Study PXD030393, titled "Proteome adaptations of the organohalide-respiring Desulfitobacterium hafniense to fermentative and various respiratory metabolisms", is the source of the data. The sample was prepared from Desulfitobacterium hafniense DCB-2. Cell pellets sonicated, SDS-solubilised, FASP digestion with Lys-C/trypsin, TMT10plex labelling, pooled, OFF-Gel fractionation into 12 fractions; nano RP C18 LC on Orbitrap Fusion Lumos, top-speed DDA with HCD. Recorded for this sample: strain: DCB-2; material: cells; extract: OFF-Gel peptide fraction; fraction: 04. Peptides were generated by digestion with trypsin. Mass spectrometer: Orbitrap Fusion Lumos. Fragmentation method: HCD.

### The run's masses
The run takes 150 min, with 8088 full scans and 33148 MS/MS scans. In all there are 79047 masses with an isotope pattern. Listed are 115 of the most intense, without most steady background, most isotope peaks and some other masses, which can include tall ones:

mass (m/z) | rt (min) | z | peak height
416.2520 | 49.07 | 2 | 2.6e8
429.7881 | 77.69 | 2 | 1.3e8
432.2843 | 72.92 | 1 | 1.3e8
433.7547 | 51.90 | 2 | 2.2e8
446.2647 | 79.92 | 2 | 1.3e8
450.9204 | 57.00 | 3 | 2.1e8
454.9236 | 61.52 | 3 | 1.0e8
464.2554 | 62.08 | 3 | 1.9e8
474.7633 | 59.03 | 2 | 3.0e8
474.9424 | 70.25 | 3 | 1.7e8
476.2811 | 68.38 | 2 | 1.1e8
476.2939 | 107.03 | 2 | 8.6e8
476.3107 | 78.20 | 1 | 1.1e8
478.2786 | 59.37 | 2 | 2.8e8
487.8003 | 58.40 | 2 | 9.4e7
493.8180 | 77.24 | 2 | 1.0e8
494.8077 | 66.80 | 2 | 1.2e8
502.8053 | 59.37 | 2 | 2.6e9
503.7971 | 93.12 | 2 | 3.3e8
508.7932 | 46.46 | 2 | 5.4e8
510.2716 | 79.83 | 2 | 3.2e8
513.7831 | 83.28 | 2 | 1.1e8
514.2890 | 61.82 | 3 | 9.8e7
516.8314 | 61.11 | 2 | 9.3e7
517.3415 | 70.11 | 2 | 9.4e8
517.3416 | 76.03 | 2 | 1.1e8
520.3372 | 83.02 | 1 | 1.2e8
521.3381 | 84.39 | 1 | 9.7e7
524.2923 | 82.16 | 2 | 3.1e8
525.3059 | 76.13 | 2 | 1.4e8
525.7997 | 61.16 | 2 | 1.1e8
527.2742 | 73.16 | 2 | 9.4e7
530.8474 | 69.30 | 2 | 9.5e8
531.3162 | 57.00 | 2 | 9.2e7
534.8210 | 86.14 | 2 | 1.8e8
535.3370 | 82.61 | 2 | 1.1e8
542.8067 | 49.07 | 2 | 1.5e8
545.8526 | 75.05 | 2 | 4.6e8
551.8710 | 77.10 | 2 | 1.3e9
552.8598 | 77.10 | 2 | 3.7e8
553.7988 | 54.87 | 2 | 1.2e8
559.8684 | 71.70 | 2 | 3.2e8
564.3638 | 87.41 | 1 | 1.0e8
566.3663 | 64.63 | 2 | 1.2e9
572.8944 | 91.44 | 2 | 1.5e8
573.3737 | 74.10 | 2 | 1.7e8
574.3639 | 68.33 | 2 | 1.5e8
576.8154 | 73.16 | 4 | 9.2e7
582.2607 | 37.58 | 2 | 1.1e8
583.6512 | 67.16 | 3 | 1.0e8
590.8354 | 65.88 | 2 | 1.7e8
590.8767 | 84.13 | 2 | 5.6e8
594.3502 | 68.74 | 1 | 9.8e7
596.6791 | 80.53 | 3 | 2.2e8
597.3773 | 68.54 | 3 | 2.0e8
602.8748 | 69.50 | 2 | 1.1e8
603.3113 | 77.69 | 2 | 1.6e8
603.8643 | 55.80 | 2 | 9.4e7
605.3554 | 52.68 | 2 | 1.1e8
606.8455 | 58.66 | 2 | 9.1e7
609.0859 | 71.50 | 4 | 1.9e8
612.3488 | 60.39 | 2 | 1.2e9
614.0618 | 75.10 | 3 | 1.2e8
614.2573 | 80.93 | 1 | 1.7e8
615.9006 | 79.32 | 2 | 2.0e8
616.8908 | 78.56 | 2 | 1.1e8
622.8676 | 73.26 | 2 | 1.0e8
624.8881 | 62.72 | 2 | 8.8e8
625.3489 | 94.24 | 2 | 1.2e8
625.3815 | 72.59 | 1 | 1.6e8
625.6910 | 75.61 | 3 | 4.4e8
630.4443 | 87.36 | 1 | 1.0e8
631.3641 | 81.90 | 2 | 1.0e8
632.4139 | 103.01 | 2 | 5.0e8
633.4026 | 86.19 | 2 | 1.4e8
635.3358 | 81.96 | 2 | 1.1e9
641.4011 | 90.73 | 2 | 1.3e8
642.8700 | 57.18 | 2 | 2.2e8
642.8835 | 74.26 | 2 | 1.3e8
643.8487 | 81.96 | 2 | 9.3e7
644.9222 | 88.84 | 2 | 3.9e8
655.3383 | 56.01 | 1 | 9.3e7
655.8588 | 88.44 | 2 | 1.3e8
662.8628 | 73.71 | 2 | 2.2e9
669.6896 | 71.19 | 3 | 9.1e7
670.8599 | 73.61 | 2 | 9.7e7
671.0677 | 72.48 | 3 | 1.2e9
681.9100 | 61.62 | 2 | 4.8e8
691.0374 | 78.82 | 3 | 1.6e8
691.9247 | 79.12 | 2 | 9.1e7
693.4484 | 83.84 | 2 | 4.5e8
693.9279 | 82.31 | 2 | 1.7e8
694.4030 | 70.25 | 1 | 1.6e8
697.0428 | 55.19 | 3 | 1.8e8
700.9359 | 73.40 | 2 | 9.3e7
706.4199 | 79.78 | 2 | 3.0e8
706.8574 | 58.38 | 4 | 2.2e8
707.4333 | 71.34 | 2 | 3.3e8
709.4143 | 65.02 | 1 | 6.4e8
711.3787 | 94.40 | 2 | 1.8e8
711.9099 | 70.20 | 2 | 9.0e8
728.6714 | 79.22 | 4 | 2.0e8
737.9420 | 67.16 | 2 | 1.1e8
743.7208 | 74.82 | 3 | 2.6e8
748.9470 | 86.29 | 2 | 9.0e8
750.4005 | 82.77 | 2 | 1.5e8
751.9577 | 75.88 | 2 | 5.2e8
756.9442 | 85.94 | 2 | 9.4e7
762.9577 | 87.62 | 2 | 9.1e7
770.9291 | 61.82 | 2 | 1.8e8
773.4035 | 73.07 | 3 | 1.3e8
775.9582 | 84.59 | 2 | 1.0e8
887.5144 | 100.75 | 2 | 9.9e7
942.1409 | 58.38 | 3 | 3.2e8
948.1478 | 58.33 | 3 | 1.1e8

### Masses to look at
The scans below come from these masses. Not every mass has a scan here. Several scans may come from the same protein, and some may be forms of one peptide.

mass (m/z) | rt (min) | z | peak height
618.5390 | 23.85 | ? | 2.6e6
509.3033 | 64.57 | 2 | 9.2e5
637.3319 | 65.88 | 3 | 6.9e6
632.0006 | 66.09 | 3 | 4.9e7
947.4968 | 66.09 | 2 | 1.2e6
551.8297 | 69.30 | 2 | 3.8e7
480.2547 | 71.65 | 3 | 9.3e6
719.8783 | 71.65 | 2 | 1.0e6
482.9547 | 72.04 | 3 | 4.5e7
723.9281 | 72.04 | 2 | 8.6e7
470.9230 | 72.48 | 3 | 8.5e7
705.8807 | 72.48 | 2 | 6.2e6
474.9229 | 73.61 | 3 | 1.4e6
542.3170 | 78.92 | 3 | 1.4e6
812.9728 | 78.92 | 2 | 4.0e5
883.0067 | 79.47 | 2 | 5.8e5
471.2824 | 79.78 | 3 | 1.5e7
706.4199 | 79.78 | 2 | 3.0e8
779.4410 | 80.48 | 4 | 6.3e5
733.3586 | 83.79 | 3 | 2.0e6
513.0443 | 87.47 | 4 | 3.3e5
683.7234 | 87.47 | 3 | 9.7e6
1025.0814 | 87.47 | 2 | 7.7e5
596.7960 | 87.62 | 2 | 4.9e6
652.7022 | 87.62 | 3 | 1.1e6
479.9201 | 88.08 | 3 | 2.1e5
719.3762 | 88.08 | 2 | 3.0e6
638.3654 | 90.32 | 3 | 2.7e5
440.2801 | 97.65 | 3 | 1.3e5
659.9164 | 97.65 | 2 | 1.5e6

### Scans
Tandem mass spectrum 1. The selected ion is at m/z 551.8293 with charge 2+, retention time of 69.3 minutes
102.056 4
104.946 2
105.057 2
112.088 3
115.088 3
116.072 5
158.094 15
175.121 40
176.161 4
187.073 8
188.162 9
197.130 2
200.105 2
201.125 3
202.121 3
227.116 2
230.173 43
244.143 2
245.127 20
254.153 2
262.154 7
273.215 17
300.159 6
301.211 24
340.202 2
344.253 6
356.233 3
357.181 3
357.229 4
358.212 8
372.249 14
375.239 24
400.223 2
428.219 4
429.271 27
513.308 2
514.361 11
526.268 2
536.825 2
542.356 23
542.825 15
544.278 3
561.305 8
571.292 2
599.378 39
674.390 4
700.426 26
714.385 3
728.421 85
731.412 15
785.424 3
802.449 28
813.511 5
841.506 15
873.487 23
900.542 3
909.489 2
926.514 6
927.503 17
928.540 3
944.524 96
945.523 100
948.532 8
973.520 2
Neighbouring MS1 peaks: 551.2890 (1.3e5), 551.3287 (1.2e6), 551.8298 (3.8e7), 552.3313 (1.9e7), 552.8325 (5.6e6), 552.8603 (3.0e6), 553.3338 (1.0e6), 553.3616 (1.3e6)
Putative IDs:
#1 (+229.16)-AAGLGELSR [99%]
Protein: 3-chloro-4-hydroxyphenylacetate reductive dehalogenase (cprA, P81594)
Fragment annotation: 175.121 y1, 262.154 y2, 375.239 y3, 561.305 y5, 674.390 y6, 731.412 y7, 802.449 y8, 301.211 b1, 372.249 b2, 429.271 b3, 542.356 b4, 599.378 b5, 728.421 b6, 841.506 b7, 928.540 b8, 158.094 y1-NH3, 244.143 y2-H2O, 245.127 y2-NH3, 357.229 y3-H2O, 358.212 y3-NH3, 544.278 y5-NH3, 714.385 y7-NH3, 785.424 y8-NH3, 273.215 a1, 344.253 a2, 514.361 a4, 700.426 a6, 813.511 a7, 900.542 a8, 542.825 prec-H2O(2+), 187.073 GE internal, 201.125 LS internal, 300.159 LGE internal, 357.181 GLGE internal, 102.056 imm. E, 112.088 imm. R-NH3, 230.173 tag ion

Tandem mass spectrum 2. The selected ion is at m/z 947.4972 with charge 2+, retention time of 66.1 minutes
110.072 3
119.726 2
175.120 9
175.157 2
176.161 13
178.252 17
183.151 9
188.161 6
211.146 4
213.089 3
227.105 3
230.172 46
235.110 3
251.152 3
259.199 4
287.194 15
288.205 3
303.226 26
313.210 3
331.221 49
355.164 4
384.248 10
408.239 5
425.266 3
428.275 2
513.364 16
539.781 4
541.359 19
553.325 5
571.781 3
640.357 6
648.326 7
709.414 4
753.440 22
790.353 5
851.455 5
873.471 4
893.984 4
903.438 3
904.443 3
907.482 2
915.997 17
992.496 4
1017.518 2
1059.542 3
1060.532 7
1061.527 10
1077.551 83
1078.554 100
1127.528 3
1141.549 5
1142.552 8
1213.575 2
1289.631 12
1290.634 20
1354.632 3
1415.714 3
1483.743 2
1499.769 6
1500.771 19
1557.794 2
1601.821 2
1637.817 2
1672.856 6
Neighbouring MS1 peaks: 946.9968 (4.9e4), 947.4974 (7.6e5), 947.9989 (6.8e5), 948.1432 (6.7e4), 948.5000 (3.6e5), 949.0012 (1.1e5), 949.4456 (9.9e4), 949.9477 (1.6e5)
Putative IDs:
#1 (+229.16)-TPIPDPEQM(+15.99)SQHIR [99%]
Protein: 3-chloro-4-hydroxyphenylacetate reductive dehalogenase (cprA, P81594)
Fragment annotation: 175.120 y1, 288.205 y2, 425.266 y3, 553.325 y4, 640.357 y5, 1141.549 y9, 331.221 b1, 428.275 b2, 541.359 b3, 753.440 b5, 408.239 y3-NH3, 851.455 y7-CH4SO, 1077.551 y9-CH4SO, 1289.631 y11-CH4SO, 1499.769 y13-CH4SO, 303.226 a1, 513.364 a3, 355.164 PEQ internal, 110.072 imm. H, 230.172 tag ion, 1078.554 y9-CH4SO iso1

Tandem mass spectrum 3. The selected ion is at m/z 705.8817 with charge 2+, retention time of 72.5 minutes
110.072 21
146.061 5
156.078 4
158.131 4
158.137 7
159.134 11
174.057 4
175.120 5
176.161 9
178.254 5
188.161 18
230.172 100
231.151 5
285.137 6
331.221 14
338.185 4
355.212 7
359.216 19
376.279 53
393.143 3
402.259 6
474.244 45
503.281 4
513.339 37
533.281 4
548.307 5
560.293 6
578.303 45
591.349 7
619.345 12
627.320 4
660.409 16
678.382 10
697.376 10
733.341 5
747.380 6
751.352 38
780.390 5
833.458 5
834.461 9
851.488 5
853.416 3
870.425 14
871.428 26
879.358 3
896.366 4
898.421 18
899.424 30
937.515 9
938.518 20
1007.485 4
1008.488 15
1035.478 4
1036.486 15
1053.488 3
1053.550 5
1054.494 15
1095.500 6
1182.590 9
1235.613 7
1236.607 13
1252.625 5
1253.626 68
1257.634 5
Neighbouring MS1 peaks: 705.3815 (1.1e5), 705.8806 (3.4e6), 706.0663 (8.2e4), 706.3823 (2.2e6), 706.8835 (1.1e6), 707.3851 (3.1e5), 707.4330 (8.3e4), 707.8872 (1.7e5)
Putative IDs:
#1 (+229.16)-EDSW(+3.99)FHK(+229.16) [90%]
Protein: 3-chloro-4-hydroxyphenylacetate reductive dehalogenase (cprA, P81594)
Fragment annotation: 376.279 y1, 513.339 y2, 660.409 y3, 937.515 y5, 359.216 b1, 474.244 b2, 751.352 b4, 898.421 b5, 1035.478 b6, 833.458 y4-NH3, 733.341 b4-H2O, 331.221 a1, 533.281 a3, 870.425 a5, 1007.485 a6, 393.143 DSW(+3.99) internal, 110.072 imm. H, 230.172 tag ion

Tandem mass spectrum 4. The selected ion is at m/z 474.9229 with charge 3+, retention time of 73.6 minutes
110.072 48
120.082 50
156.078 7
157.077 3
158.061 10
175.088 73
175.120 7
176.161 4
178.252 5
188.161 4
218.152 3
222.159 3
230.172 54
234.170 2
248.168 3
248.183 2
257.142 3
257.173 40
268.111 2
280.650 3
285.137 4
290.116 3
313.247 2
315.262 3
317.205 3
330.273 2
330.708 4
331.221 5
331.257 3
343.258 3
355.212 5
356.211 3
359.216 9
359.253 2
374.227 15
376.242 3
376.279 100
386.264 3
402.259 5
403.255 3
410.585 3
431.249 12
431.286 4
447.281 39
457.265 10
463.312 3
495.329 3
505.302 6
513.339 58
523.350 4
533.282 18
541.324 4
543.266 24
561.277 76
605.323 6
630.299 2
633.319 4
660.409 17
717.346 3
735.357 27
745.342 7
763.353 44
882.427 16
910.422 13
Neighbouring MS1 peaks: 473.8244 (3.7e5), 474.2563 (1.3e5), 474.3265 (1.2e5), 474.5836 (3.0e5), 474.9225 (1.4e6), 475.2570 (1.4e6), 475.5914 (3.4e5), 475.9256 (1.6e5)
Relative to scan 3, this peptide measures about 12.00 Da heavier. Shared peaks include that scan's b1, y1, y2 and y3. Shifted by that mass: scan 3's b4 to 763.353, b5 to 910.422.
Putative IDs:
#1 (+229.16)-EDSW(+15.99)FHK(+229.16) [90%]
Protein: 3-chloro-4-hydroxyphenylacetate reductive dehalogenase (cprA, P81594)
Fragment annotation: 376.279 y1, 513.339 y2, 257.173 y2(2+), 660.409 y3, 330.708 y3(2+), 359.216 b1, 561.277 b3, 763.353 b4, 910.422 b5, 359.253 y1-NH3, 495.329 y2-H2O, 543.266 b3-H2O, 745.342 b4-H2O, 331.221 a1, 533.282 a3, 735.357 a4, 882.427 a5, 257.142 FH-CO internal, 285.137 FH internal, 290.116 SW(+15.99) internal, 110.072 imm. H, 120.082 imm. F, 230.172 tag ion

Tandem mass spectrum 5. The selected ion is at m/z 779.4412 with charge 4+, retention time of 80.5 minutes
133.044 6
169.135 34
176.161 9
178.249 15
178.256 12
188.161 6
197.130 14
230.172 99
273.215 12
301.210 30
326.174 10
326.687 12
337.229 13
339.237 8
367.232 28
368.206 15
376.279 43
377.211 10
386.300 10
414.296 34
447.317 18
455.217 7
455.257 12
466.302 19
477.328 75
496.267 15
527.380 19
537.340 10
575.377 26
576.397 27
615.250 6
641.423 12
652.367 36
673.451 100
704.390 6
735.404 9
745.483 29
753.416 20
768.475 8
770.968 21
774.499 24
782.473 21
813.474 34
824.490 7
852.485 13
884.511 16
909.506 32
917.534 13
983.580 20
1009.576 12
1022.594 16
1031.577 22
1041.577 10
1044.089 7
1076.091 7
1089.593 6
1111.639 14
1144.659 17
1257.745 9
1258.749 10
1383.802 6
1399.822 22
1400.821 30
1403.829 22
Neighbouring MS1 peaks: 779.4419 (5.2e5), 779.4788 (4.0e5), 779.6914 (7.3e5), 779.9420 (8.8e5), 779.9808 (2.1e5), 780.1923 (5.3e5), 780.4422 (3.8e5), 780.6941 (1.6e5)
Putative IDs:
#1 (+229.16)-HVADTVGLM(+15.99)TK(+229.16)PVEEC(+57.02)VTPVTK(+229.16) [85%]
#2 (+229.16)-HVADTVGLMTK(+229.16)P(+15.99)VEEC(+57.02)VTPVTK(+229.16) [10%]
Positional isomers that this scan does not fully resolve.
Protein: 3-chloro-4-hydroxyphenylacetate reductive dehalogenase (cprA, P81594)
Fragment annotation, assuming the first: 376.279 y1, 477.328 y2, 576.397 y3, 673.451 y4, 337.229 y4(2+), 774.499 y5, 367.232 b1, 466.302 b2, 537.340 b3, 652.367 b4, 326.687 b4(2+), 753.416 b5, 377.211 b5(2+), 852.485 b6, 909.506 b7, 455.257 b7(2+), 1022.594 b8, 1041.577 b15(2+), 735.404 b5-H2O, 368.206 b5-H2O(2+), 339.237 a1, 824.490 a6, 169.135 PV-CO internal, 197.130 PV internal, 326.174 PVE internal, 455.217 PVEE internal, 615.250 PVEEC(+57.02) internal, 133.044 imm. C(cam), 230.172 tag ion

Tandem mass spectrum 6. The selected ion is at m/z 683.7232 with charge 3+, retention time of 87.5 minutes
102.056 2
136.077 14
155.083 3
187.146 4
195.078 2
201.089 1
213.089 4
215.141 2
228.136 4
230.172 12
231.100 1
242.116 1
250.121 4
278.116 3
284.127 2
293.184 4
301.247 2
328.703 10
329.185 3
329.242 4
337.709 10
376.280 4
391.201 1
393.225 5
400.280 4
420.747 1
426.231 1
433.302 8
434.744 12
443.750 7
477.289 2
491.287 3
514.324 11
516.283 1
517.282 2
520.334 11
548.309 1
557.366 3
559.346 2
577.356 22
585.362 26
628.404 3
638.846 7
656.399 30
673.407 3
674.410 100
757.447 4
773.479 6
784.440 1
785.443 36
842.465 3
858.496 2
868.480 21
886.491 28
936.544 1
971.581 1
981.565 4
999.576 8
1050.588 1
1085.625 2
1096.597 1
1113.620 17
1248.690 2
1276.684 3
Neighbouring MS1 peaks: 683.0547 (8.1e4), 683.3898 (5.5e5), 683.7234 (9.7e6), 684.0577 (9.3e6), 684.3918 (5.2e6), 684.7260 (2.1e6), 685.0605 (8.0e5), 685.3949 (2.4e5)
Putative IDs:
#1 (+229.16)-VANAAETLNYVPGSGK(+229.16) [99%]
Protein: 3-chloro-4-hydroxyphenylacetate reductive dehalogenase (cprA, P81594)
Fragment annotation: 376.280 y1, 433.302 y2, 520.334 y3, 577.356 y4, 674.410 y5, 337.709 y5(2+), 773.479 y6, 936.544 y7, 1050.588 y8, 329.242 b1, 400.280 b2, 514.324 b3, 585.362 b4, 656.399 b5, 785.443 b6, 886.491 b7, 999.576 b8, 1113.620 b9, 1276.684 b10, 559.346 y4-H2O, 328.703 y5-H2O(2+), 517.282 y8-NH3(2+), 868.480 b7-H2O, 981.565 b8-H2O, 1096.597 b9-NH3, 301.247 a1, 557.366 a4, 628.404 a5, 757.447 a6, 858.496 a7, 971.581 a8, 1085.625 a9, 1248.690 a10, 155.083 PG internal, 187.146 TL-CO internal, 201.089 AE internal, 213.089 ET-H2O internal, 215.141 TL internal, 228.136 LN internal, 231.100 ET internal, 242.116 PGS internal, 250.121 NY-CO internal, 278.116 NY internal, 329.185 TLN internal, 391.201 LNY internal, 102.056 imm. E, 136.077 imm. Y, 230.172 tag ion

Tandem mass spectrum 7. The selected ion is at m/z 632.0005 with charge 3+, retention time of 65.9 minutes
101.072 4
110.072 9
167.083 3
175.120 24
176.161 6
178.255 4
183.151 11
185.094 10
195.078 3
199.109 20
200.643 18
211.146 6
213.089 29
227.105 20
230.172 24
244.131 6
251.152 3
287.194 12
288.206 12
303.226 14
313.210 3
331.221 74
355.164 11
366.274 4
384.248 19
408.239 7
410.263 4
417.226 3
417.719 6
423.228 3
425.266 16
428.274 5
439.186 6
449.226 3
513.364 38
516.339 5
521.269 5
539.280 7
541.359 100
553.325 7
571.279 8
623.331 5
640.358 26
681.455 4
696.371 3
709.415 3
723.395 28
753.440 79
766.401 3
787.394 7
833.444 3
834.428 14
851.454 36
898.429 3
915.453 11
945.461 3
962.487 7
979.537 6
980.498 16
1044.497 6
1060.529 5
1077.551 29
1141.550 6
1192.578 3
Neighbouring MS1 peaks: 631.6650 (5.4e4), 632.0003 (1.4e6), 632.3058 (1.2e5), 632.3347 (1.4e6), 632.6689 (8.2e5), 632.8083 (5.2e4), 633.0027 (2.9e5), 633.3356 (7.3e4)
Same neutral mass as scan 2, in a different charge state and at about the same time. The peaks in common include that scan's b3, b5, y1, y2, y3, y4, y5 and y9.
Putative IDs:
#1 (+229.16)-TPIPDPEQM(+15.99)SQHIR [99%]
Protein: 3-chloro-4-hydroxyphenylacetate reductive dehalogenase (cprA, P81594)
Fragment annotation: 175.120 y1, 288.206 y2, 425.266 y3, 553.325 y4, 640.358 y5, 787.394 y6, 915.453 y7, 1044.497 y8, 1141.550 y9, 571.279 y9(2+), 331.221 b1, 428.274 b2, 541.359 b3, 753.440 b5, 979.537 b7, 408.239 y3-NH3, 623.331 y5-NH3, 723.395 y6-CH4SO, 851.454 y7-CH4SO, 898.429 y7-NH3, 449.226 y7-H2O(2+), 980.498 y8-CH4SO, 1077.551 y9-CH4SO, 539.280 y9-CH4SO(2+), 1192.578 y10-CH4SO, 410.263 b2-H2O, 303.226 a1, 513.364 a3, 183.151 PI-CO internal, 185.094 PD-CO internal, 199.109 PE-CO internal, 211.146 PI internal, 213.089 PD internal, 227.105 PE internal, 251.152 HI internal, 355.164 PEQ internal, 423.228 PIPD internal, 439.186 PDPE internal, 101.072 imm. Q, 110.072 imm. H, 230.172 tag ion

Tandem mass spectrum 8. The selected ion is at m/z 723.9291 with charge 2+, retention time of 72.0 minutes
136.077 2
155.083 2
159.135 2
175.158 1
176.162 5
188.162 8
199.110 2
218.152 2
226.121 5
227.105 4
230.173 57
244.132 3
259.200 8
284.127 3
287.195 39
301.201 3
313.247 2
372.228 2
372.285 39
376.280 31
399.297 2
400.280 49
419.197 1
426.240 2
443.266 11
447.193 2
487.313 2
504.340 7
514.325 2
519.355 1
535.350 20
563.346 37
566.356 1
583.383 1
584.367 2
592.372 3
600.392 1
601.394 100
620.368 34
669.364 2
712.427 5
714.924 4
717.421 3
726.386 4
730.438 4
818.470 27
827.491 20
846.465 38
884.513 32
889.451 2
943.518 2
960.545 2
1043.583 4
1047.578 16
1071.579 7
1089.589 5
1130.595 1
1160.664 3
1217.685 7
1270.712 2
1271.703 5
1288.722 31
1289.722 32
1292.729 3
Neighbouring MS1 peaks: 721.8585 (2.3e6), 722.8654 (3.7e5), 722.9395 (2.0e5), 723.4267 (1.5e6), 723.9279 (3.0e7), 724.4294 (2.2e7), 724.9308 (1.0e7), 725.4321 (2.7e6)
Putative IDs:
#1 (+229.16)-GLYGPEPQK(+229.16) [99%]
Protein: 3-chloro-4-hydroxyphenylacetate reductive dehalogenase (cprA, P81594)
Fragment annotation: 376.280 y1, 504.340 y2, 601.394 y3, 730.438 y4, 827.491 y5, 884.513 y6, 1047.578 y7, 1160.664 y8, 287.195 b1, 400.280 b2, 563.346 b3, 620.368 b4, 717.421 b5, 846.465 b6, 943.518 b7, 1071.579 b8, 487.313 y2-NH3, 583.383 y3-H2O, 584.367 y3-NH3, 712.427 y4-H2O, 259.200 a1, 372.285 a2, 535.350 a3, 592.372 a4, 818.470 a6, 1043.583 a8, 714.924 prec-H2O(2+), 155.083 GP internal, 199.110 PE-CO internal, 226.121 PQ internal, 227.105 PE internal, 284.127 GPE internal, 447.193 YGPE internal, 136.077 imm. Y, 230.173 tag ion

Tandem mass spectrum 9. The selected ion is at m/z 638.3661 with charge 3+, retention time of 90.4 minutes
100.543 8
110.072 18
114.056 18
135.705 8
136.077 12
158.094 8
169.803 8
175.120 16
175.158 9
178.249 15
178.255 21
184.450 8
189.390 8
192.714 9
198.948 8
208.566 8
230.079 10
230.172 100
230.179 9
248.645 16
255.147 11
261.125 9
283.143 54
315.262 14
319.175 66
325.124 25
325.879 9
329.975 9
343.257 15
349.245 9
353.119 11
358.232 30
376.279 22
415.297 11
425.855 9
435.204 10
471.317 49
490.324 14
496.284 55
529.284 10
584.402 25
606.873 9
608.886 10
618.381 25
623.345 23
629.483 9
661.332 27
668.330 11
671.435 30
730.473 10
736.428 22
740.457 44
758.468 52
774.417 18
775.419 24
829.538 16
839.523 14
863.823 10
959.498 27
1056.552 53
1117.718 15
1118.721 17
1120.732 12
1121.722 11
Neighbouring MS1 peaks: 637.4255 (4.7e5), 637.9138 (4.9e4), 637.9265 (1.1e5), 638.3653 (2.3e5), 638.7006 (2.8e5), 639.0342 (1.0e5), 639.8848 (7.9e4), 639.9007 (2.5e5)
Putative IDs:
#1 (+229.16)-QLLSSVPGQIQVDGSR [99%]
Protein: Uncharacterized protein (Dhaf_3031, B8FZZ3)
Fragment annotation: 175.120 y1, 319.175 y3, 661.332 y6, 774.417 y7, 959.498 y9, 1056.552 y10, 358.232 b1, 471.317 b2, 584.402 b3, 671.435 b4, 758.468 b5, 158.094 y1-NH3, 740.457 b5-H2O, 839.523 b6-H2O, 730.473 a5, 283.143 PGQ internal, 230.172 tag ion

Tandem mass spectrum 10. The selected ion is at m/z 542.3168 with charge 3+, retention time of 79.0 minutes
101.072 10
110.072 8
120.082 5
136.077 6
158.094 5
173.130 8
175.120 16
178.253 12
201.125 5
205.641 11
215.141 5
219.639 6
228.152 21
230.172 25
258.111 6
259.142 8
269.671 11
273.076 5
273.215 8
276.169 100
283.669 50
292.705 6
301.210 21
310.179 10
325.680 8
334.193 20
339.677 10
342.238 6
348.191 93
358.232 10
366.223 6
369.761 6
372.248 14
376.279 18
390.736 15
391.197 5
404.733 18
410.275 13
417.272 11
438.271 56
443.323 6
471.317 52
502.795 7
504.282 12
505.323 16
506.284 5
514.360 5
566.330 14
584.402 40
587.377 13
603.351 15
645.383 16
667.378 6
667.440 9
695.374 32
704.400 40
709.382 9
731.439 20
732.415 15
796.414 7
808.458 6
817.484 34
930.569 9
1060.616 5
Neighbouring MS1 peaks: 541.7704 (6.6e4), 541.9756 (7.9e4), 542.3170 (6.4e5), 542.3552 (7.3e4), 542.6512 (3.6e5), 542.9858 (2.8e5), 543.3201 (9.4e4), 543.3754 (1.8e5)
Putative IDs:
#1 (+229.16)-AHQEILTVIDTR [99%]
Protein: Uncharacterized protein (Dhaf_1084, B8FZS0)
Fragment annotation: 175.120 y1, 276.169 y2, 391.197 y3, 504.282 y4, 603.351 y5, 704.400 y6, 817.484 y7, 930.569 y8, 301.210 b1, 438.271 b2, 219.639 b2(2+), 566.330 b3, 283.669 b3(2+), 695.374 b4, 348.191 b4(2+), 808.458 b5, 404.733 b5(2+), 158.094 y1-NH3, 259.142 y2-NH3, 339.677 b4-NH3(2+), 502.795 b7-H2O(2+), 273.215 a1, 410.275 a2, 667.378 a4, 173.130 TV-CO internal, 201.125 TV internal, 215.141 LT internal, 258.111 QE internal, 101.072 imm. Q, 110.072 imm. H, 230.172 tag ion
Probably mixed in: (+229.16)-QLLM(+15.99)VSGM(+15.99)EK(+229.16), charge 3, m/z 542.64; its peaks: 376.279 y1, 471.317 b2, 505.323 y2, 584.402 b3, 709.382 y4, 731.439 b4, 796.414 y5

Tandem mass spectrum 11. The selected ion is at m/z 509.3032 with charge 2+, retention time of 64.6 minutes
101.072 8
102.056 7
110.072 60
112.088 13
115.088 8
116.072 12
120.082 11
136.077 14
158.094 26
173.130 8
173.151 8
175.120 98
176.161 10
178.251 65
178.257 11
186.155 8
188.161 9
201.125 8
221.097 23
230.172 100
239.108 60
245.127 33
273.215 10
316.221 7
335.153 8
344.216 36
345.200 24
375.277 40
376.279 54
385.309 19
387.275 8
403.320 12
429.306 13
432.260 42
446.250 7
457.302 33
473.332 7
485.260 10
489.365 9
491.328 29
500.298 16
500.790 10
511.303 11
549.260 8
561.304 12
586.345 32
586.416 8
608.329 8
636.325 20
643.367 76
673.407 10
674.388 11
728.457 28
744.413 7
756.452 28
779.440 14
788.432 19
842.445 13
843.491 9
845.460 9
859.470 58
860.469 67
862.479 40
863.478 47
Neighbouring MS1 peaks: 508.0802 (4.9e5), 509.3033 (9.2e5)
Putative IDs:
#1 (+229.16)-NLEGLSR [99%]
Protein: Nuclease SbcCD subunit D (sbcD, B8FW37)
Fragment annotation: 175.120 y1, 432.260 y4, 561.304 y5, 674.388 y6, 344.216 b1, 457.302 b2, 586.345 b3, 643.367 b4, 756.452 b5, 843.491 b6, 158.094 y1-NH3, 245.127 y2-NH3, 316.221 a1, 429.306 a2, 728.457 a5, 500.298 prec-H2O(2+), 500.790 prec-NH3(2+), 102.056 imm. E, 112.088 imm. R-NH3, 230.172 tag ion

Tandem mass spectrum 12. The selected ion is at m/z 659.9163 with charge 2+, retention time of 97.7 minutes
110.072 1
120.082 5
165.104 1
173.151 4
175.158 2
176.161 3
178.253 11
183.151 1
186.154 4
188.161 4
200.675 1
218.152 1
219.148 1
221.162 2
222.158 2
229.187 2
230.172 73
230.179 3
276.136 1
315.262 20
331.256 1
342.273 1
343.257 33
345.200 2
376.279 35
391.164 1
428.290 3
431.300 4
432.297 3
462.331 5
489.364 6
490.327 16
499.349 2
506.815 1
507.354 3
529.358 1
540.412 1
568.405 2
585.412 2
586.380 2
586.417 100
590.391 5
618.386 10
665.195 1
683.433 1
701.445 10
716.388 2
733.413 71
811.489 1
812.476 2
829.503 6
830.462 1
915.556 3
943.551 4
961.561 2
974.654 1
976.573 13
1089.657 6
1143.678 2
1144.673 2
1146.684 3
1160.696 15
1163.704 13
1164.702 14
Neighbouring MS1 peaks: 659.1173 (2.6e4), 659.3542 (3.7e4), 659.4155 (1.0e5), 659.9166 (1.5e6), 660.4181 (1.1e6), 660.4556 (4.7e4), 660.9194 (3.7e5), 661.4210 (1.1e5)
Putative IDs:
#1 (+229.16)-LFQDPLK(+229.16) [99%]
Protein: ABC transporter related (Dhaf_1945, B8FR70)
Fragment annotation: 376.279 y1, 489.364 y2, 586.417 y3, 701.445 y4, 829.503 y5, 976.573 y6, 343.257 b1, 490.327 b2, 618.386 b3, 733.413 b4, 830.462 b5, 943.551 b6, 568.405 y3-H2O, 683.433 y4-H2O, 811.489 y5-H2O, 812.476 y5-NH3, 716.388 b4-NH3, 315.262 a1, 462.331 a2, 590.391 a3, 915.556 a6, 276.136 FQ internal, 391.164 FQD internal, 120.082 imm. F, 230.172 tag ion

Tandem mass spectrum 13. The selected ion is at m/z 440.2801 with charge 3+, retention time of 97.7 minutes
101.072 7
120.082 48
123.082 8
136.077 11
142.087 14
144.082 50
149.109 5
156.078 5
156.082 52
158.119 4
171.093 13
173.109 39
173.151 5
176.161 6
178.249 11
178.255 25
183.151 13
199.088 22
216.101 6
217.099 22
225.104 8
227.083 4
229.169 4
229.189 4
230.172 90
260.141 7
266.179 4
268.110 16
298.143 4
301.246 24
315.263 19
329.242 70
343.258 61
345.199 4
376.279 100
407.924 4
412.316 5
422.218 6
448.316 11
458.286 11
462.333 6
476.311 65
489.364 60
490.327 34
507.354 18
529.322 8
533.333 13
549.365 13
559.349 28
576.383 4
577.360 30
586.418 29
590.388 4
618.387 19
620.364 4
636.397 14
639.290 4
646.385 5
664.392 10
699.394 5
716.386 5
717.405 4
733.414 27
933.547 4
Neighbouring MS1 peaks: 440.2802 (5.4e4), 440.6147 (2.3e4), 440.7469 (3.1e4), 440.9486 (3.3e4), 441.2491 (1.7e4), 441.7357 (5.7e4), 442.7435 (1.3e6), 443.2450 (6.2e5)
The same neutral mass as scan 12, in a different charge state and at about the same time. Recurring here: that scan's b1, b2, b3, b4, y1, y2 and y3.
Putative IDs:
#1 (+229.16)-LFQDPLK(+229.16) [98%]
Protein: ABC transporter related (Dhaf_1945, B8FR70)
Fragment annotation: 376.279 y1, 489.364 y2, 586.418 y3, 343.258 b1, 490.327 b2, 618.387 b3, 733.414 b4, 716.386 b4-NH3, 315.263 a1, 462.333 a2, 590.388 a3, 101.072 imm. Q, 120.082 imm. F, 230.172 tag ion

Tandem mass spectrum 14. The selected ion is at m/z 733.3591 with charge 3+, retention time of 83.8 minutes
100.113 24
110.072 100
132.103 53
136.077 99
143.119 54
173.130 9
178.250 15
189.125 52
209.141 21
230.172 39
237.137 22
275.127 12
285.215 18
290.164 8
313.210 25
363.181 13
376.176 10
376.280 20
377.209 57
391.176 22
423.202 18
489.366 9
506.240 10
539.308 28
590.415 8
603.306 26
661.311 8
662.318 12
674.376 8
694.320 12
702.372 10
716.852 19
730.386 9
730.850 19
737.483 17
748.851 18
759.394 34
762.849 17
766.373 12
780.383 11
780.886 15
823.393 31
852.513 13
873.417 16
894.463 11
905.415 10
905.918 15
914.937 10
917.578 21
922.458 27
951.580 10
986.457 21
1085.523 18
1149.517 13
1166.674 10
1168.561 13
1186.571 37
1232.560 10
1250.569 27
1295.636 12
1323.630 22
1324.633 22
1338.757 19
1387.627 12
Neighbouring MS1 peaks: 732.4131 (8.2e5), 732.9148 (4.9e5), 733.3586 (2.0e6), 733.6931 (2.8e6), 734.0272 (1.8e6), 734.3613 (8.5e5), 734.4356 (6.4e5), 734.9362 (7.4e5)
Putative IDs:
#1 (+229.16)-M(+15.99)PEYGYYTHHVADTVGL [99%]
Protein: 3-chloro-4-hydroxyphenylacetate reductive dehalogenase (cprA, P81594)
Fragment annotation: 132.103 y1, 189.125 y2, 674.376 y7, 716.852 y13(2+), 377.209 b1, 603.306 b3, 766.373 b4, 823.393 b5, 986.457 b6, 1149.517 b7, 1250.569 b8, 1387.627 b9, 694.320 b9(2+), 762.849 b10(2+), 905.415 b13(2+), 539.308 b3-CH4SO, 702.372 b4-CH4SO, 759.394 b5-CH4SO, 922.458 b6-CH4SO, 1085.523 b7-CH4SO, 1186.571 b8-CH4SO, 1232.560 b8-H2O, 1323.630 b9-CH4SO, 209.141 HV-CO internal, 237.137 HV internal, 275.127 HH internal, 376.176 THH internal, 423.202 HVAD internal, 110.072 imm. H, 136.077 imm. Y, 230.172 tag ion, 905.918 b13(2+) iso1, 1324.633 b9-CH4SO iso1

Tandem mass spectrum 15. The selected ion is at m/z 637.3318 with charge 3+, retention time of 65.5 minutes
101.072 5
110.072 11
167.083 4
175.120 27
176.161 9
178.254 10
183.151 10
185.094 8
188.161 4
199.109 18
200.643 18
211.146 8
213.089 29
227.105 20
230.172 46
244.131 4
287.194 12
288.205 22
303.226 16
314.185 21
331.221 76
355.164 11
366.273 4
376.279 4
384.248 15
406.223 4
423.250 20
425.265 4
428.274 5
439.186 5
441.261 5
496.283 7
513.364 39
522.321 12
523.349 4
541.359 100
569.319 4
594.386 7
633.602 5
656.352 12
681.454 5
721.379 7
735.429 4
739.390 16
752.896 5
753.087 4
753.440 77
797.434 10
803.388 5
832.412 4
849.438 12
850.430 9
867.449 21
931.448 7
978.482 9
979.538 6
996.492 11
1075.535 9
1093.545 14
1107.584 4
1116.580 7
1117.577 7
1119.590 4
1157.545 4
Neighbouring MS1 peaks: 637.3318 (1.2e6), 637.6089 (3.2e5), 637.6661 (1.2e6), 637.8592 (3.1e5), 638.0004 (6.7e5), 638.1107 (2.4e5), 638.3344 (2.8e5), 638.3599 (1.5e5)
Against scan 2, this peptide measures about 15.99 Da heavier. Shared peaks include that scan's b1, b2, b3, b5, y1 and y2. Moved by the same mass: that scan's y3 to 441.261, y4 to 569.319, y5 to 656.352, y9 to 1157.545.
Putative IDs:
#1 (+229.16)-TPIPDPEQM(+15.99)SQH(+15.99)IR [75%]
Protein: 3-chloro-4-hydroxyphenylacetate reductive dehalogenase (cprA, P81594), if the peptide is right
Fragment annotation: 175.120 y1, 288.205 y2, 441.261 y3, 569.319 y4, 656.352 y5, 803.388 y6, 931.448 y7, 1157.545 y9, 331.221 b1, 428.274 b2, 541.359 b3, 753.440 b5, 979.538 b7, 423.250 y3-H2O, 739.390 y6-CH4SO, 867.449 y7-CH4SO, 996.492 y8-CH4SO, 1093.545 y9-CH4SO, 523.349 b3-H2O, 735.429 b5-H2O, 303.226 a1, 513.364 a3, 183.151 PI-CO internal, 185.094 PD-CO internal, 199.109 PE-CO internal, 211.146 PI internal, 213.089 PD internal, 227.105 PE internal, 355.164 PEQ internal, 439.186 PDPE internal, 101.072 imm. Q, 110.072 imm. H, 230.172 tag ion

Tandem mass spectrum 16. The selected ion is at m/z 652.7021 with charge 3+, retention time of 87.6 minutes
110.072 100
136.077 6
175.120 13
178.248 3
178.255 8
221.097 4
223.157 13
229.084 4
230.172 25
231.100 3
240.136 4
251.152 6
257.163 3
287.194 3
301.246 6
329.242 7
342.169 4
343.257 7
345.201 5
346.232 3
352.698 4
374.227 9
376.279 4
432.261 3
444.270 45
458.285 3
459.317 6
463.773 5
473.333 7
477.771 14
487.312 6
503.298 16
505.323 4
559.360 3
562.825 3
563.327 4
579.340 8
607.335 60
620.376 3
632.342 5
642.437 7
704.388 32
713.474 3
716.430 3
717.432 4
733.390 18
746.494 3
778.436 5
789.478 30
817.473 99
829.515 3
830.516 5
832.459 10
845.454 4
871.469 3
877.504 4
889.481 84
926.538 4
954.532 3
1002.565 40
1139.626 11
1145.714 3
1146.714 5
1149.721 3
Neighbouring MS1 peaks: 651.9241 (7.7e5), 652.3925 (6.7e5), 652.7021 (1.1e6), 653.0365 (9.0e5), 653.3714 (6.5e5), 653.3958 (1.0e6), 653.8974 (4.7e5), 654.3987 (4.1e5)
Putative IDs:
#1 (+229.16)-VDYPLHIGVTEAGTVR [99%]
Protein: 4-hydroxy-3-methylbut-2-en-1-yl diphosphate synthase (flavodoxin) (ispG, B8FR29)
Fragment annotation: 175.120 y1, 432.261 y4, 503.298 y5, 632.342 y6, 733.390 y7, 832.459 y8, 889.481 y9, 1002.565 y10, 1139.626 y11, 329.242 b1, 444.270 b2, 607.335 b3, 704.388 b4, 817.473 b5, 954.532 b6, 477.771 b6(2+), 562.825 b8(2+), 257.163 y2-NH3, 871.469 y9-H2O, 301.246 a1, 579.340 a3, 789.478 a5, 926.538 a6, 223.157 LH-CO internal, 231.100 TE internal, 251.152 LH internal, 110.072 imm. H, 136.077 imm. Y, 230.172 tag ion, 563.327 b8(2+) iso1

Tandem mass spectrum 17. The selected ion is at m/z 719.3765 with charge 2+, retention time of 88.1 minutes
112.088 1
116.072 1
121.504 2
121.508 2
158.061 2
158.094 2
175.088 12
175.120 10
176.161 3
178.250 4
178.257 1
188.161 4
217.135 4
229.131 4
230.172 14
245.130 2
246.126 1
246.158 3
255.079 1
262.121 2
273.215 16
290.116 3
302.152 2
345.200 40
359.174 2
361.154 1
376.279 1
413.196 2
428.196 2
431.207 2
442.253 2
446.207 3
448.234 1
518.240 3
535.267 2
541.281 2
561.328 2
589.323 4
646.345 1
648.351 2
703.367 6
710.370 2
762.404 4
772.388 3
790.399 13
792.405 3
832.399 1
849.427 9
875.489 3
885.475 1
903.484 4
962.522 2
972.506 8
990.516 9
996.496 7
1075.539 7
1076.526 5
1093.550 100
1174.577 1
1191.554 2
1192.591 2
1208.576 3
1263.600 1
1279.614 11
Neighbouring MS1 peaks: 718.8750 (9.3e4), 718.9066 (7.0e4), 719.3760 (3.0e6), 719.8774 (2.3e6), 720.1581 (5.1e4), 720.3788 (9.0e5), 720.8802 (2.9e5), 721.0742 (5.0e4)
Putative IDs:
#1 (+229.16)-DPFGGSISW(+15.99)AR [90%]
Protein: 3-chloro-4-hydroxyphenylacetate reductive dehalogenase (cprA, P81594)
Fragment annotation: 175.120 y1, 246.158 y2, 448.234 y3, 535.267 y4, 648.351 y5, 792.405 y7, 849.427 y8, 996.496 y9, 1093.550 y10, 345.200 b1, 442.253 b2, 589.323 b3, 646.345 b4, 703.367 b5, 790.399 b6, 903.484 b7, 990.516 b8, 1192.591 b9, 158.094 y1-NH3, 229.131 y2-NH3, 431.207 y3-NH3, 518.240 y4-NH3, 832.399 y8-NH3, 1075.539 y10-H2O, 1076.526 y10-NH3, 772.388 b6-H2O, 885.475 b7-H2O, 972.506 b8-H2O, 1174.577 b9-H2O, 561.328 a3, 762.404 a6, 875.489 a7, 962.522 a8, 710.370 prec-H2O(2+), 217.135 PF-CO internal, 245.130 PF internal, 262.121 FGG internal, 290.116 SW(+15.99) internal, 302.152 PFG internal, 359.174 PFGG internal, 361.154 SW(+15.99)A internal, 446.207 PFGGS internal, 112.088 imm. R-NH3, 230.172 tag ion

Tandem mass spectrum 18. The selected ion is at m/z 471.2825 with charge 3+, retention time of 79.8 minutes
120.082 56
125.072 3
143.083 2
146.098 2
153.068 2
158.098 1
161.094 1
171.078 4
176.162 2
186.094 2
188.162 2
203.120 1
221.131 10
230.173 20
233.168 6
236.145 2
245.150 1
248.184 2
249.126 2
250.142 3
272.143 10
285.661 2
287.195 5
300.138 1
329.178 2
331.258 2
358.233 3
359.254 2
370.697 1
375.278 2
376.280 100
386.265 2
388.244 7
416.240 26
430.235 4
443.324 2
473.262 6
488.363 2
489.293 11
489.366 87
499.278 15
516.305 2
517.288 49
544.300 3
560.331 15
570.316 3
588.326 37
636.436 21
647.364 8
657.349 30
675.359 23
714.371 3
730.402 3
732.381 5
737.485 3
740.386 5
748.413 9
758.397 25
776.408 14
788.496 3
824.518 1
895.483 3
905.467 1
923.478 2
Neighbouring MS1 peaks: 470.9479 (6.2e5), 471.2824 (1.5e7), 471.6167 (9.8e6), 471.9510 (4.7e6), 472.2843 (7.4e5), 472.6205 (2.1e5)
Putative IDs:
#1 (+229.16)-GETASTFLK(+229.16) [99%]
Protein: 3-chloro-4-hydroxyphenylacetate reductive dehalogenase (cprA, P81594)
Fragment annotation: 376.280 y1, 489.366 y2, 636.436 y3, 737.485 y4, 824.518 y5, 287.195 b1, 416.240 b2, 517.288 b3, 588.326 b4, 675.359 b5, 776.408 b6, 923.478 b7, 359.254 y1-NH3, 499.278 b3-H2O, 570.316 b4-H2O, 657.349 b5-H2O, 758.397 b6-H2O, 905.467 b7-H2O, 388.244 a2, 489.293 a3, 560.331 a4, 647.364 a5, 748.413 a6, 895.483 a7, 221.131 TF-CO internal, 249.126 TF internal, 120.082 imm. F, 230.173 tag ion

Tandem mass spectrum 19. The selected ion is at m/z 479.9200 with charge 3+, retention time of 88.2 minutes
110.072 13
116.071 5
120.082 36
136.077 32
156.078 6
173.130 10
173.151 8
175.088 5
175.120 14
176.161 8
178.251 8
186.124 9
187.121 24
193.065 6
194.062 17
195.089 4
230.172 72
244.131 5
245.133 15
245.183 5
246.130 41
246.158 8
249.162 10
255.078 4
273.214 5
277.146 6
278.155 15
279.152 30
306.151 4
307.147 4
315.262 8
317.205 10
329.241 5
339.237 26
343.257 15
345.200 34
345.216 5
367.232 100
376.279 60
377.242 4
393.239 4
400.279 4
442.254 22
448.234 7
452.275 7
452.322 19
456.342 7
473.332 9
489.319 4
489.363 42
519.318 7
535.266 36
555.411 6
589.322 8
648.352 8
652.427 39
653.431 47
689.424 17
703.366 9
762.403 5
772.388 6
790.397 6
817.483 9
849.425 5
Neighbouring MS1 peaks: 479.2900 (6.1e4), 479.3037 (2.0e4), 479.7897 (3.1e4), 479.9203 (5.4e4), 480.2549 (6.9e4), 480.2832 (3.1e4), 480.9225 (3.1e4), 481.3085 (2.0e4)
The same neutral mass as scan 17, at another charge and at about the same time. The peaks in common include that scan's b5, b6, y1, y2, y3, y4, y5 and y8.
Putative IDs:
#1 (+229.16)-DPFGGSISW(+15.99)AR [90%]
Protein: 3-chloro-4-hydroxyphenylacetate reductive dehalogenase (cprA, P81594)
Fragment annotation: 175.120 y1, 246.158 y2, 448.234 y3, 535.266 y4, 648.352 y5, 849.425 y8, 345.200 b1, 442.254 b2, 589.322 b3, 703.366 b5, 790.397 b6, 772.388 b6-H2O, 317.205 a1, 762.403 a6, 120.082 imm. F, 230.172 tag ion

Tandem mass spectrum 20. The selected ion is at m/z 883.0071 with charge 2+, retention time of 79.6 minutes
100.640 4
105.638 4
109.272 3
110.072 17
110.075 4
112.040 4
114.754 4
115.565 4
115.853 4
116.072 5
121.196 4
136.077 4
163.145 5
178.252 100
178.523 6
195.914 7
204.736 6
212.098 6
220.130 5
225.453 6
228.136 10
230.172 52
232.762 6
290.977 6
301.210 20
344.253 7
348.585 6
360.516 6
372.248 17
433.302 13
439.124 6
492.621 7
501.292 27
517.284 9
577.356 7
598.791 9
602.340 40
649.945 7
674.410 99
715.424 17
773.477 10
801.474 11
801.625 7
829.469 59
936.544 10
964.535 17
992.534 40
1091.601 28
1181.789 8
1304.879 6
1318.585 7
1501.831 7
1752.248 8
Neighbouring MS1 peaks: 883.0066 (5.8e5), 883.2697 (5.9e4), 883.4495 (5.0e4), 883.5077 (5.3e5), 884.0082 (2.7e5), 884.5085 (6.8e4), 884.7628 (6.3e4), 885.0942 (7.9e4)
Relative to scan 6, the neutral mass is about 284.15 Da lighter. Shared peaks include that scan's y2, y4, y5, y6 and y7. Shifted by that mass: scan 6's b4 to 301.210 (b1 here), b5 to 372.248 (b2 here), b6 to 501.292 (b3 here), b7 to 602.340 (b4 here), b8 to 715.424 (b5 here).
Putative IDs:
#1 (+229.16)-AAETLNYVPGSGK(+229.16) [99%]
Protein: 3-chloro-4-hydroxyphenylacetate reductive dehalogenase (cprA, P81594)
Fragment annotation: 433.302 y2, 577.356 y4, 674.410 y5, 773.477 y6, 936.544 y7, 301.210 b1, 372.248 b2, 501.292 b3, 602.340 b4, 715.424 b5, 829.469 b6, 992.534 b7, 1091.601 b8, 517.284 y8-NH3(2+), 344.253 a2, 801.474 a6, 964.535 a7, 228.136 LN internal, 136.077 imm. Y, 230.172 tag ion

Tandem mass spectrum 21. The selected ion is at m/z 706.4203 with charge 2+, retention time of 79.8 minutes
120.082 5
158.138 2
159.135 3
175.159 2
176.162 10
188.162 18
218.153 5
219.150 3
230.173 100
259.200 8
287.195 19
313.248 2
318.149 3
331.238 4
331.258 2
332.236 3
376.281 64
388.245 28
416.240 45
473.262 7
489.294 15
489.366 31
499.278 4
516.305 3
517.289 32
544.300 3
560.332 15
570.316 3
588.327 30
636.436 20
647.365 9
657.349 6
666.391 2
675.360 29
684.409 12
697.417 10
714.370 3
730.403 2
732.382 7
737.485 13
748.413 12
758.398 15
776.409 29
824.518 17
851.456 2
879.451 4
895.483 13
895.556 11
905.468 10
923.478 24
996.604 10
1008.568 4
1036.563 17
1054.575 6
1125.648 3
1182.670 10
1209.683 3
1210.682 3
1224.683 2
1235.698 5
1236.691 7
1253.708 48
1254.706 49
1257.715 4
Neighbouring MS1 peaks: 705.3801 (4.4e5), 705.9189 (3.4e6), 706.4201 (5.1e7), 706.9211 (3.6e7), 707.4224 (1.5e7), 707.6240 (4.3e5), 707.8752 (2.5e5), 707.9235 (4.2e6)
Same neutral mass as scan 18, at another charge and at about the same time. The peaks in common include scan 18's b5, b6, b7, y1, y2, y3, y4 and y5.
Putative IDs:
#1 (+229.16)-GETASTFLK(+229.16) [99%]
Protein: 3-chloro-4-hydroxyphenylacetate reductive dehalogenase (cprA, P81594)
Fragment annotation: 376.281 y1, 489.366 y2, 636.436 y3, 737.485 y4, 824.518 y5, 895.556 y6, 996.604 y7, 1125.648 y8, 287.195 b1, 416.240 b2, 517.289 b3, 588.327 b4, 675.360 b5, 776.409 b6, 923.478 b7, 1036.563 b8, 499.278 b3-H2O, 570.316 b4-H2O, 657.349 b5-H2O, 758.398 b6-H2O, 905.468 b7-H2O, 259.200 a1, 388.245 a2, 489.294 a3, 560.332 a4, 647.365 a5, 748.413 a6, 895.483 a7, 1008.568 a8, 697.417 prec-H2O(2+), 120.082 imm. F, 230.173 tag ion

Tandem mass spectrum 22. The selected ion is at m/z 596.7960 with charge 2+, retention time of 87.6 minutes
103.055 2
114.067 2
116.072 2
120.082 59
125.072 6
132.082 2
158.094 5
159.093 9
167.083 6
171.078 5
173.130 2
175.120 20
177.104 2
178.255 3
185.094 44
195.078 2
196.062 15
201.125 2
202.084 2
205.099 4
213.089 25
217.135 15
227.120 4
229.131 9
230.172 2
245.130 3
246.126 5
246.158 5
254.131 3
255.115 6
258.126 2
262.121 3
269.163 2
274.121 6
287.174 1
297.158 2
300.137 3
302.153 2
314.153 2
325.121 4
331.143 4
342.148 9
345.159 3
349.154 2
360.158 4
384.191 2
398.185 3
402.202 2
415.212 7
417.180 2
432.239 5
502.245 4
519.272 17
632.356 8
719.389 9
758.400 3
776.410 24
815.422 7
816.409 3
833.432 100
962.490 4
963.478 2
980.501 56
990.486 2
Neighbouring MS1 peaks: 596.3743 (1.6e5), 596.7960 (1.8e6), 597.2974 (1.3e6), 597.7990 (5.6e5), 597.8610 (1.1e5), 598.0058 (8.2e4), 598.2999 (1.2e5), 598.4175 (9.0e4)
Putative IDs:
#1 DPFGGSISWAR [99%]
Protein: 3-chloro-4-hydroxyphenylacetate reductive dehalogenase (cprA, P81594)
Fragment annotation: 175.120 y1, 246.158 y2, 432.239 y3, 519.272 y4, 632.356 y5, 719.389 y6, 776.410 y7, 833.432 y8, 980.501 y9, 213.089 b2, 360.158 b3, 417.180 b4, 158.094 y1-NH3, 229.131 y2-NH3, 415.212 y3-NH3, 502.245 y4-NH3, 758.400 y7-H2O, 815.422 y8-H2O, 816.409 y8-NH3, 962.490 y9-H2O, 963.478 y9-NH3, 195.078 b2-H2O, 342.148 b3-H2O, 185.094 a2, 173.130 SI-CO internal, 177.104 FG-CO internal, 201.125 SI internal, 202.084 GGS internal, 205.099 FG internal, 217.135 PF-CO internal, 245.130 PF internal, 246.126 SW-CO internal, 258.126 WA internal, 262.121 FGG internal, 274.121 SW internal, 302.153 PFG internal, 345.159 SWA internal, 349.154 FGGS internal, 120.082 imm. F, 159.093 imm. W

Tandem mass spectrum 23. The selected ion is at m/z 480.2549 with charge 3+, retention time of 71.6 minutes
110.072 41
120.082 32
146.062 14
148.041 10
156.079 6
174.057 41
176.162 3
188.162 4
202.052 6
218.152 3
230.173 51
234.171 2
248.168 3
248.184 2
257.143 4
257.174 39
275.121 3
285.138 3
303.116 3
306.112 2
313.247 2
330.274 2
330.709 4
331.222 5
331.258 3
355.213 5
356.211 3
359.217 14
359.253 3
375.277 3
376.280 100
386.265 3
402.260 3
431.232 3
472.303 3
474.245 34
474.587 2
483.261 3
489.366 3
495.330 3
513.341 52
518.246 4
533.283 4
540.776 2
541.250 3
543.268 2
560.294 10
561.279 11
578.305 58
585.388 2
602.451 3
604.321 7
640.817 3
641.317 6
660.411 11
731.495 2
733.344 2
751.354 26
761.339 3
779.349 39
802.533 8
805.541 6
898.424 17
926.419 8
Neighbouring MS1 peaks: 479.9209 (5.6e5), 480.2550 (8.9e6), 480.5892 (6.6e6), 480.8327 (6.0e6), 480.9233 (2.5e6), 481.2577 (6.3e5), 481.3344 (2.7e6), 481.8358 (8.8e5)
Compared with scan 4, this peptide measures about 16.00 Da heavier. The peaks in common include that scan's b1, b3, y1, y2, y2(2+), y3 and y3(2+). Shifted by that mass: that scan's b4 to 779.349, b5 to 926.419.
Putative IDs:
#1 (+229.16)-EDSW(+31.99)FHK(+229.16) [90%]
Protein: 3-chloro-4-hydroxyphenylacetate reductive dehalogenase (cprA, P81594)
Fragment annotation: 376.280 y1, 513.341 y2, 257.174 y2(2+), 660.411 y3, 330.709 y3(2+), 483.261 y5(2+), 540.776 y6(2+), 359.217 b1, 474.245 b2, 561.279 b3, 779.349 b4, 926.419 b5, 359.253 y1-NH3, 495.330 y2-H2O, 431.232 y4-NH3(2+), 543.268 b3-H2O, 761.339 b4-H2O, 331.222 a1, 533.283 a3, 751.354 a4, 898.424 a5, 257.143 FH-CO internal, 285.138 FH internal, 306.112 SW(+31.99) internal, 110.072 imm. H, 120.082 imm. F, 230.173 tag ion

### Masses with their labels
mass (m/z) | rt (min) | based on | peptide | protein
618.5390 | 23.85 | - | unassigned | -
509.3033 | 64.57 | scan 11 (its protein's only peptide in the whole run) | (+229.16)-NLEGLSR | sbcD (rests on one peptide)
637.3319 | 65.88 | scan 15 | (+229.16)-TPIPDPEQM(+15.99)SQH(+15.99)IR (uncertain) | cprA, if the peptide is right
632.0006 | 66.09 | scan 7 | (+229.16)-TPIPDPEQM(+15.99)SQHIR | cprA
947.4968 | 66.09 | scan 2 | (+229.16)-TPIPDPEQM(+15.99)SQHIR | cprA
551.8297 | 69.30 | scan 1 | (+229.16)-AAGLGELSR | cprA
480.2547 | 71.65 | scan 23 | (+229.16)-EDSW(+31.99)FHK(+229.16) | cprA
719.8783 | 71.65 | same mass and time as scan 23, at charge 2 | (+229.16)-EDSW(+31.99)FHK(+229.16) | cprA
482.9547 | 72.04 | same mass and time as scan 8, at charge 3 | (+229.16)-GLYGPEPQK(+229.16) | cprA
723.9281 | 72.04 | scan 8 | (+229.16)-GLYGPEPQK(+229.16) | cprA
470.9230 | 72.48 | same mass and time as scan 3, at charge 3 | (+229.16)-EDSW(+3.99)FHK(+229.16) | cprA
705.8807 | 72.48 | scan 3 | (+229.16)-EDSW(+3.99)FHK(+229.16) | cprA
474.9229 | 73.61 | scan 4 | (+229.16)-EDSW(+15.99)FHK(+229.16) | cprA
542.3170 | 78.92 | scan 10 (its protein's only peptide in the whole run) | (+229.16)-AHQEILTVIDTR | Uncharacterized protein (B8FZS0) (rests on one peptide)
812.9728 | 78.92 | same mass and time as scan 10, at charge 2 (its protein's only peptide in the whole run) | (+229.16)-AHQEILTVIDTR | Uncharacterized protein (B8FZS0) (rests on one peptide)
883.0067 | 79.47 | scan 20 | (+229.16)-AAETLNYVPGSGK(+229.16) | cprA
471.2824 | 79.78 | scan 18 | (+229.16)-GETASTFLK(+229.16) | cprA
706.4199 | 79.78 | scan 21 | (+229.16)-GETASTFLK(+229.16) | cprA
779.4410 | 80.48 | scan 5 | (+229.16)-HVADTVGLM(+15.99)TK(+229.16)PVEEC(+57.02)VTPVTK(+229.16) (site uncertain) | cprA
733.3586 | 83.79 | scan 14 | (+229.16)-M(+15.99)PEYGYYTHHVADTVGL | cprA
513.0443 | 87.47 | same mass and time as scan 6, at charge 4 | (+229.16)-VANAAETLNYVPGSGK(+229.16) | cprA
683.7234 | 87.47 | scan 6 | (+229.16)-VANAAETLNYVPGSGK(+229.16) | cprA
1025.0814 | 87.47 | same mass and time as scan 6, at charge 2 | (+229.16)-VANAAETLNYVPGSGK(+229.16) | cprA
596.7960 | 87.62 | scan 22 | DPFGGSISWAR | cprA
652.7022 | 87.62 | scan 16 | (+229.16)-VDYPLHIGVTEAGTVR | ispG
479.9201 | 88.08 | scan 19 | (+229.16)-DPFGGSISW(+15.99)AR | cprA
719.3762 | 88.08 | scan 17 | (+229.16)-DPFGGSISW(+15.99)AR | cprA
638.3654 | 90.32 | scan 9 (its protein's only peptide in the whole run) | (+229.16)-QLLSSVPGQIQVDGSR | Uncharacterized protein (B8FZZ3) (rests on one peptide)
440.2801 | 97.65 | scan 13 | (+229.16)-LFQDPLK(+229.16) | ABC transporter related (B8FR70)
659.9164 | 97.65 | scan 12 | (+229.16)-LFQDPLK(+229.16) | ABC transporter related (B8FR70)

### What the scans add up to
- Scans 1, 2, 3, 4, 5, 6, 7, 8, 14, 17, 18, 19, 20, 21, 22 and 23: 10 peptides of 3-chloro-4-hydroxyphenylacetate reductive dehalogenase (cprA, P81594). These scans cover residues 39-54, 105-113, 122-132, 150-163, 179-209, 283-291, 393-399 and 408-416 of its 445 residues. Scan 15 may belong here too.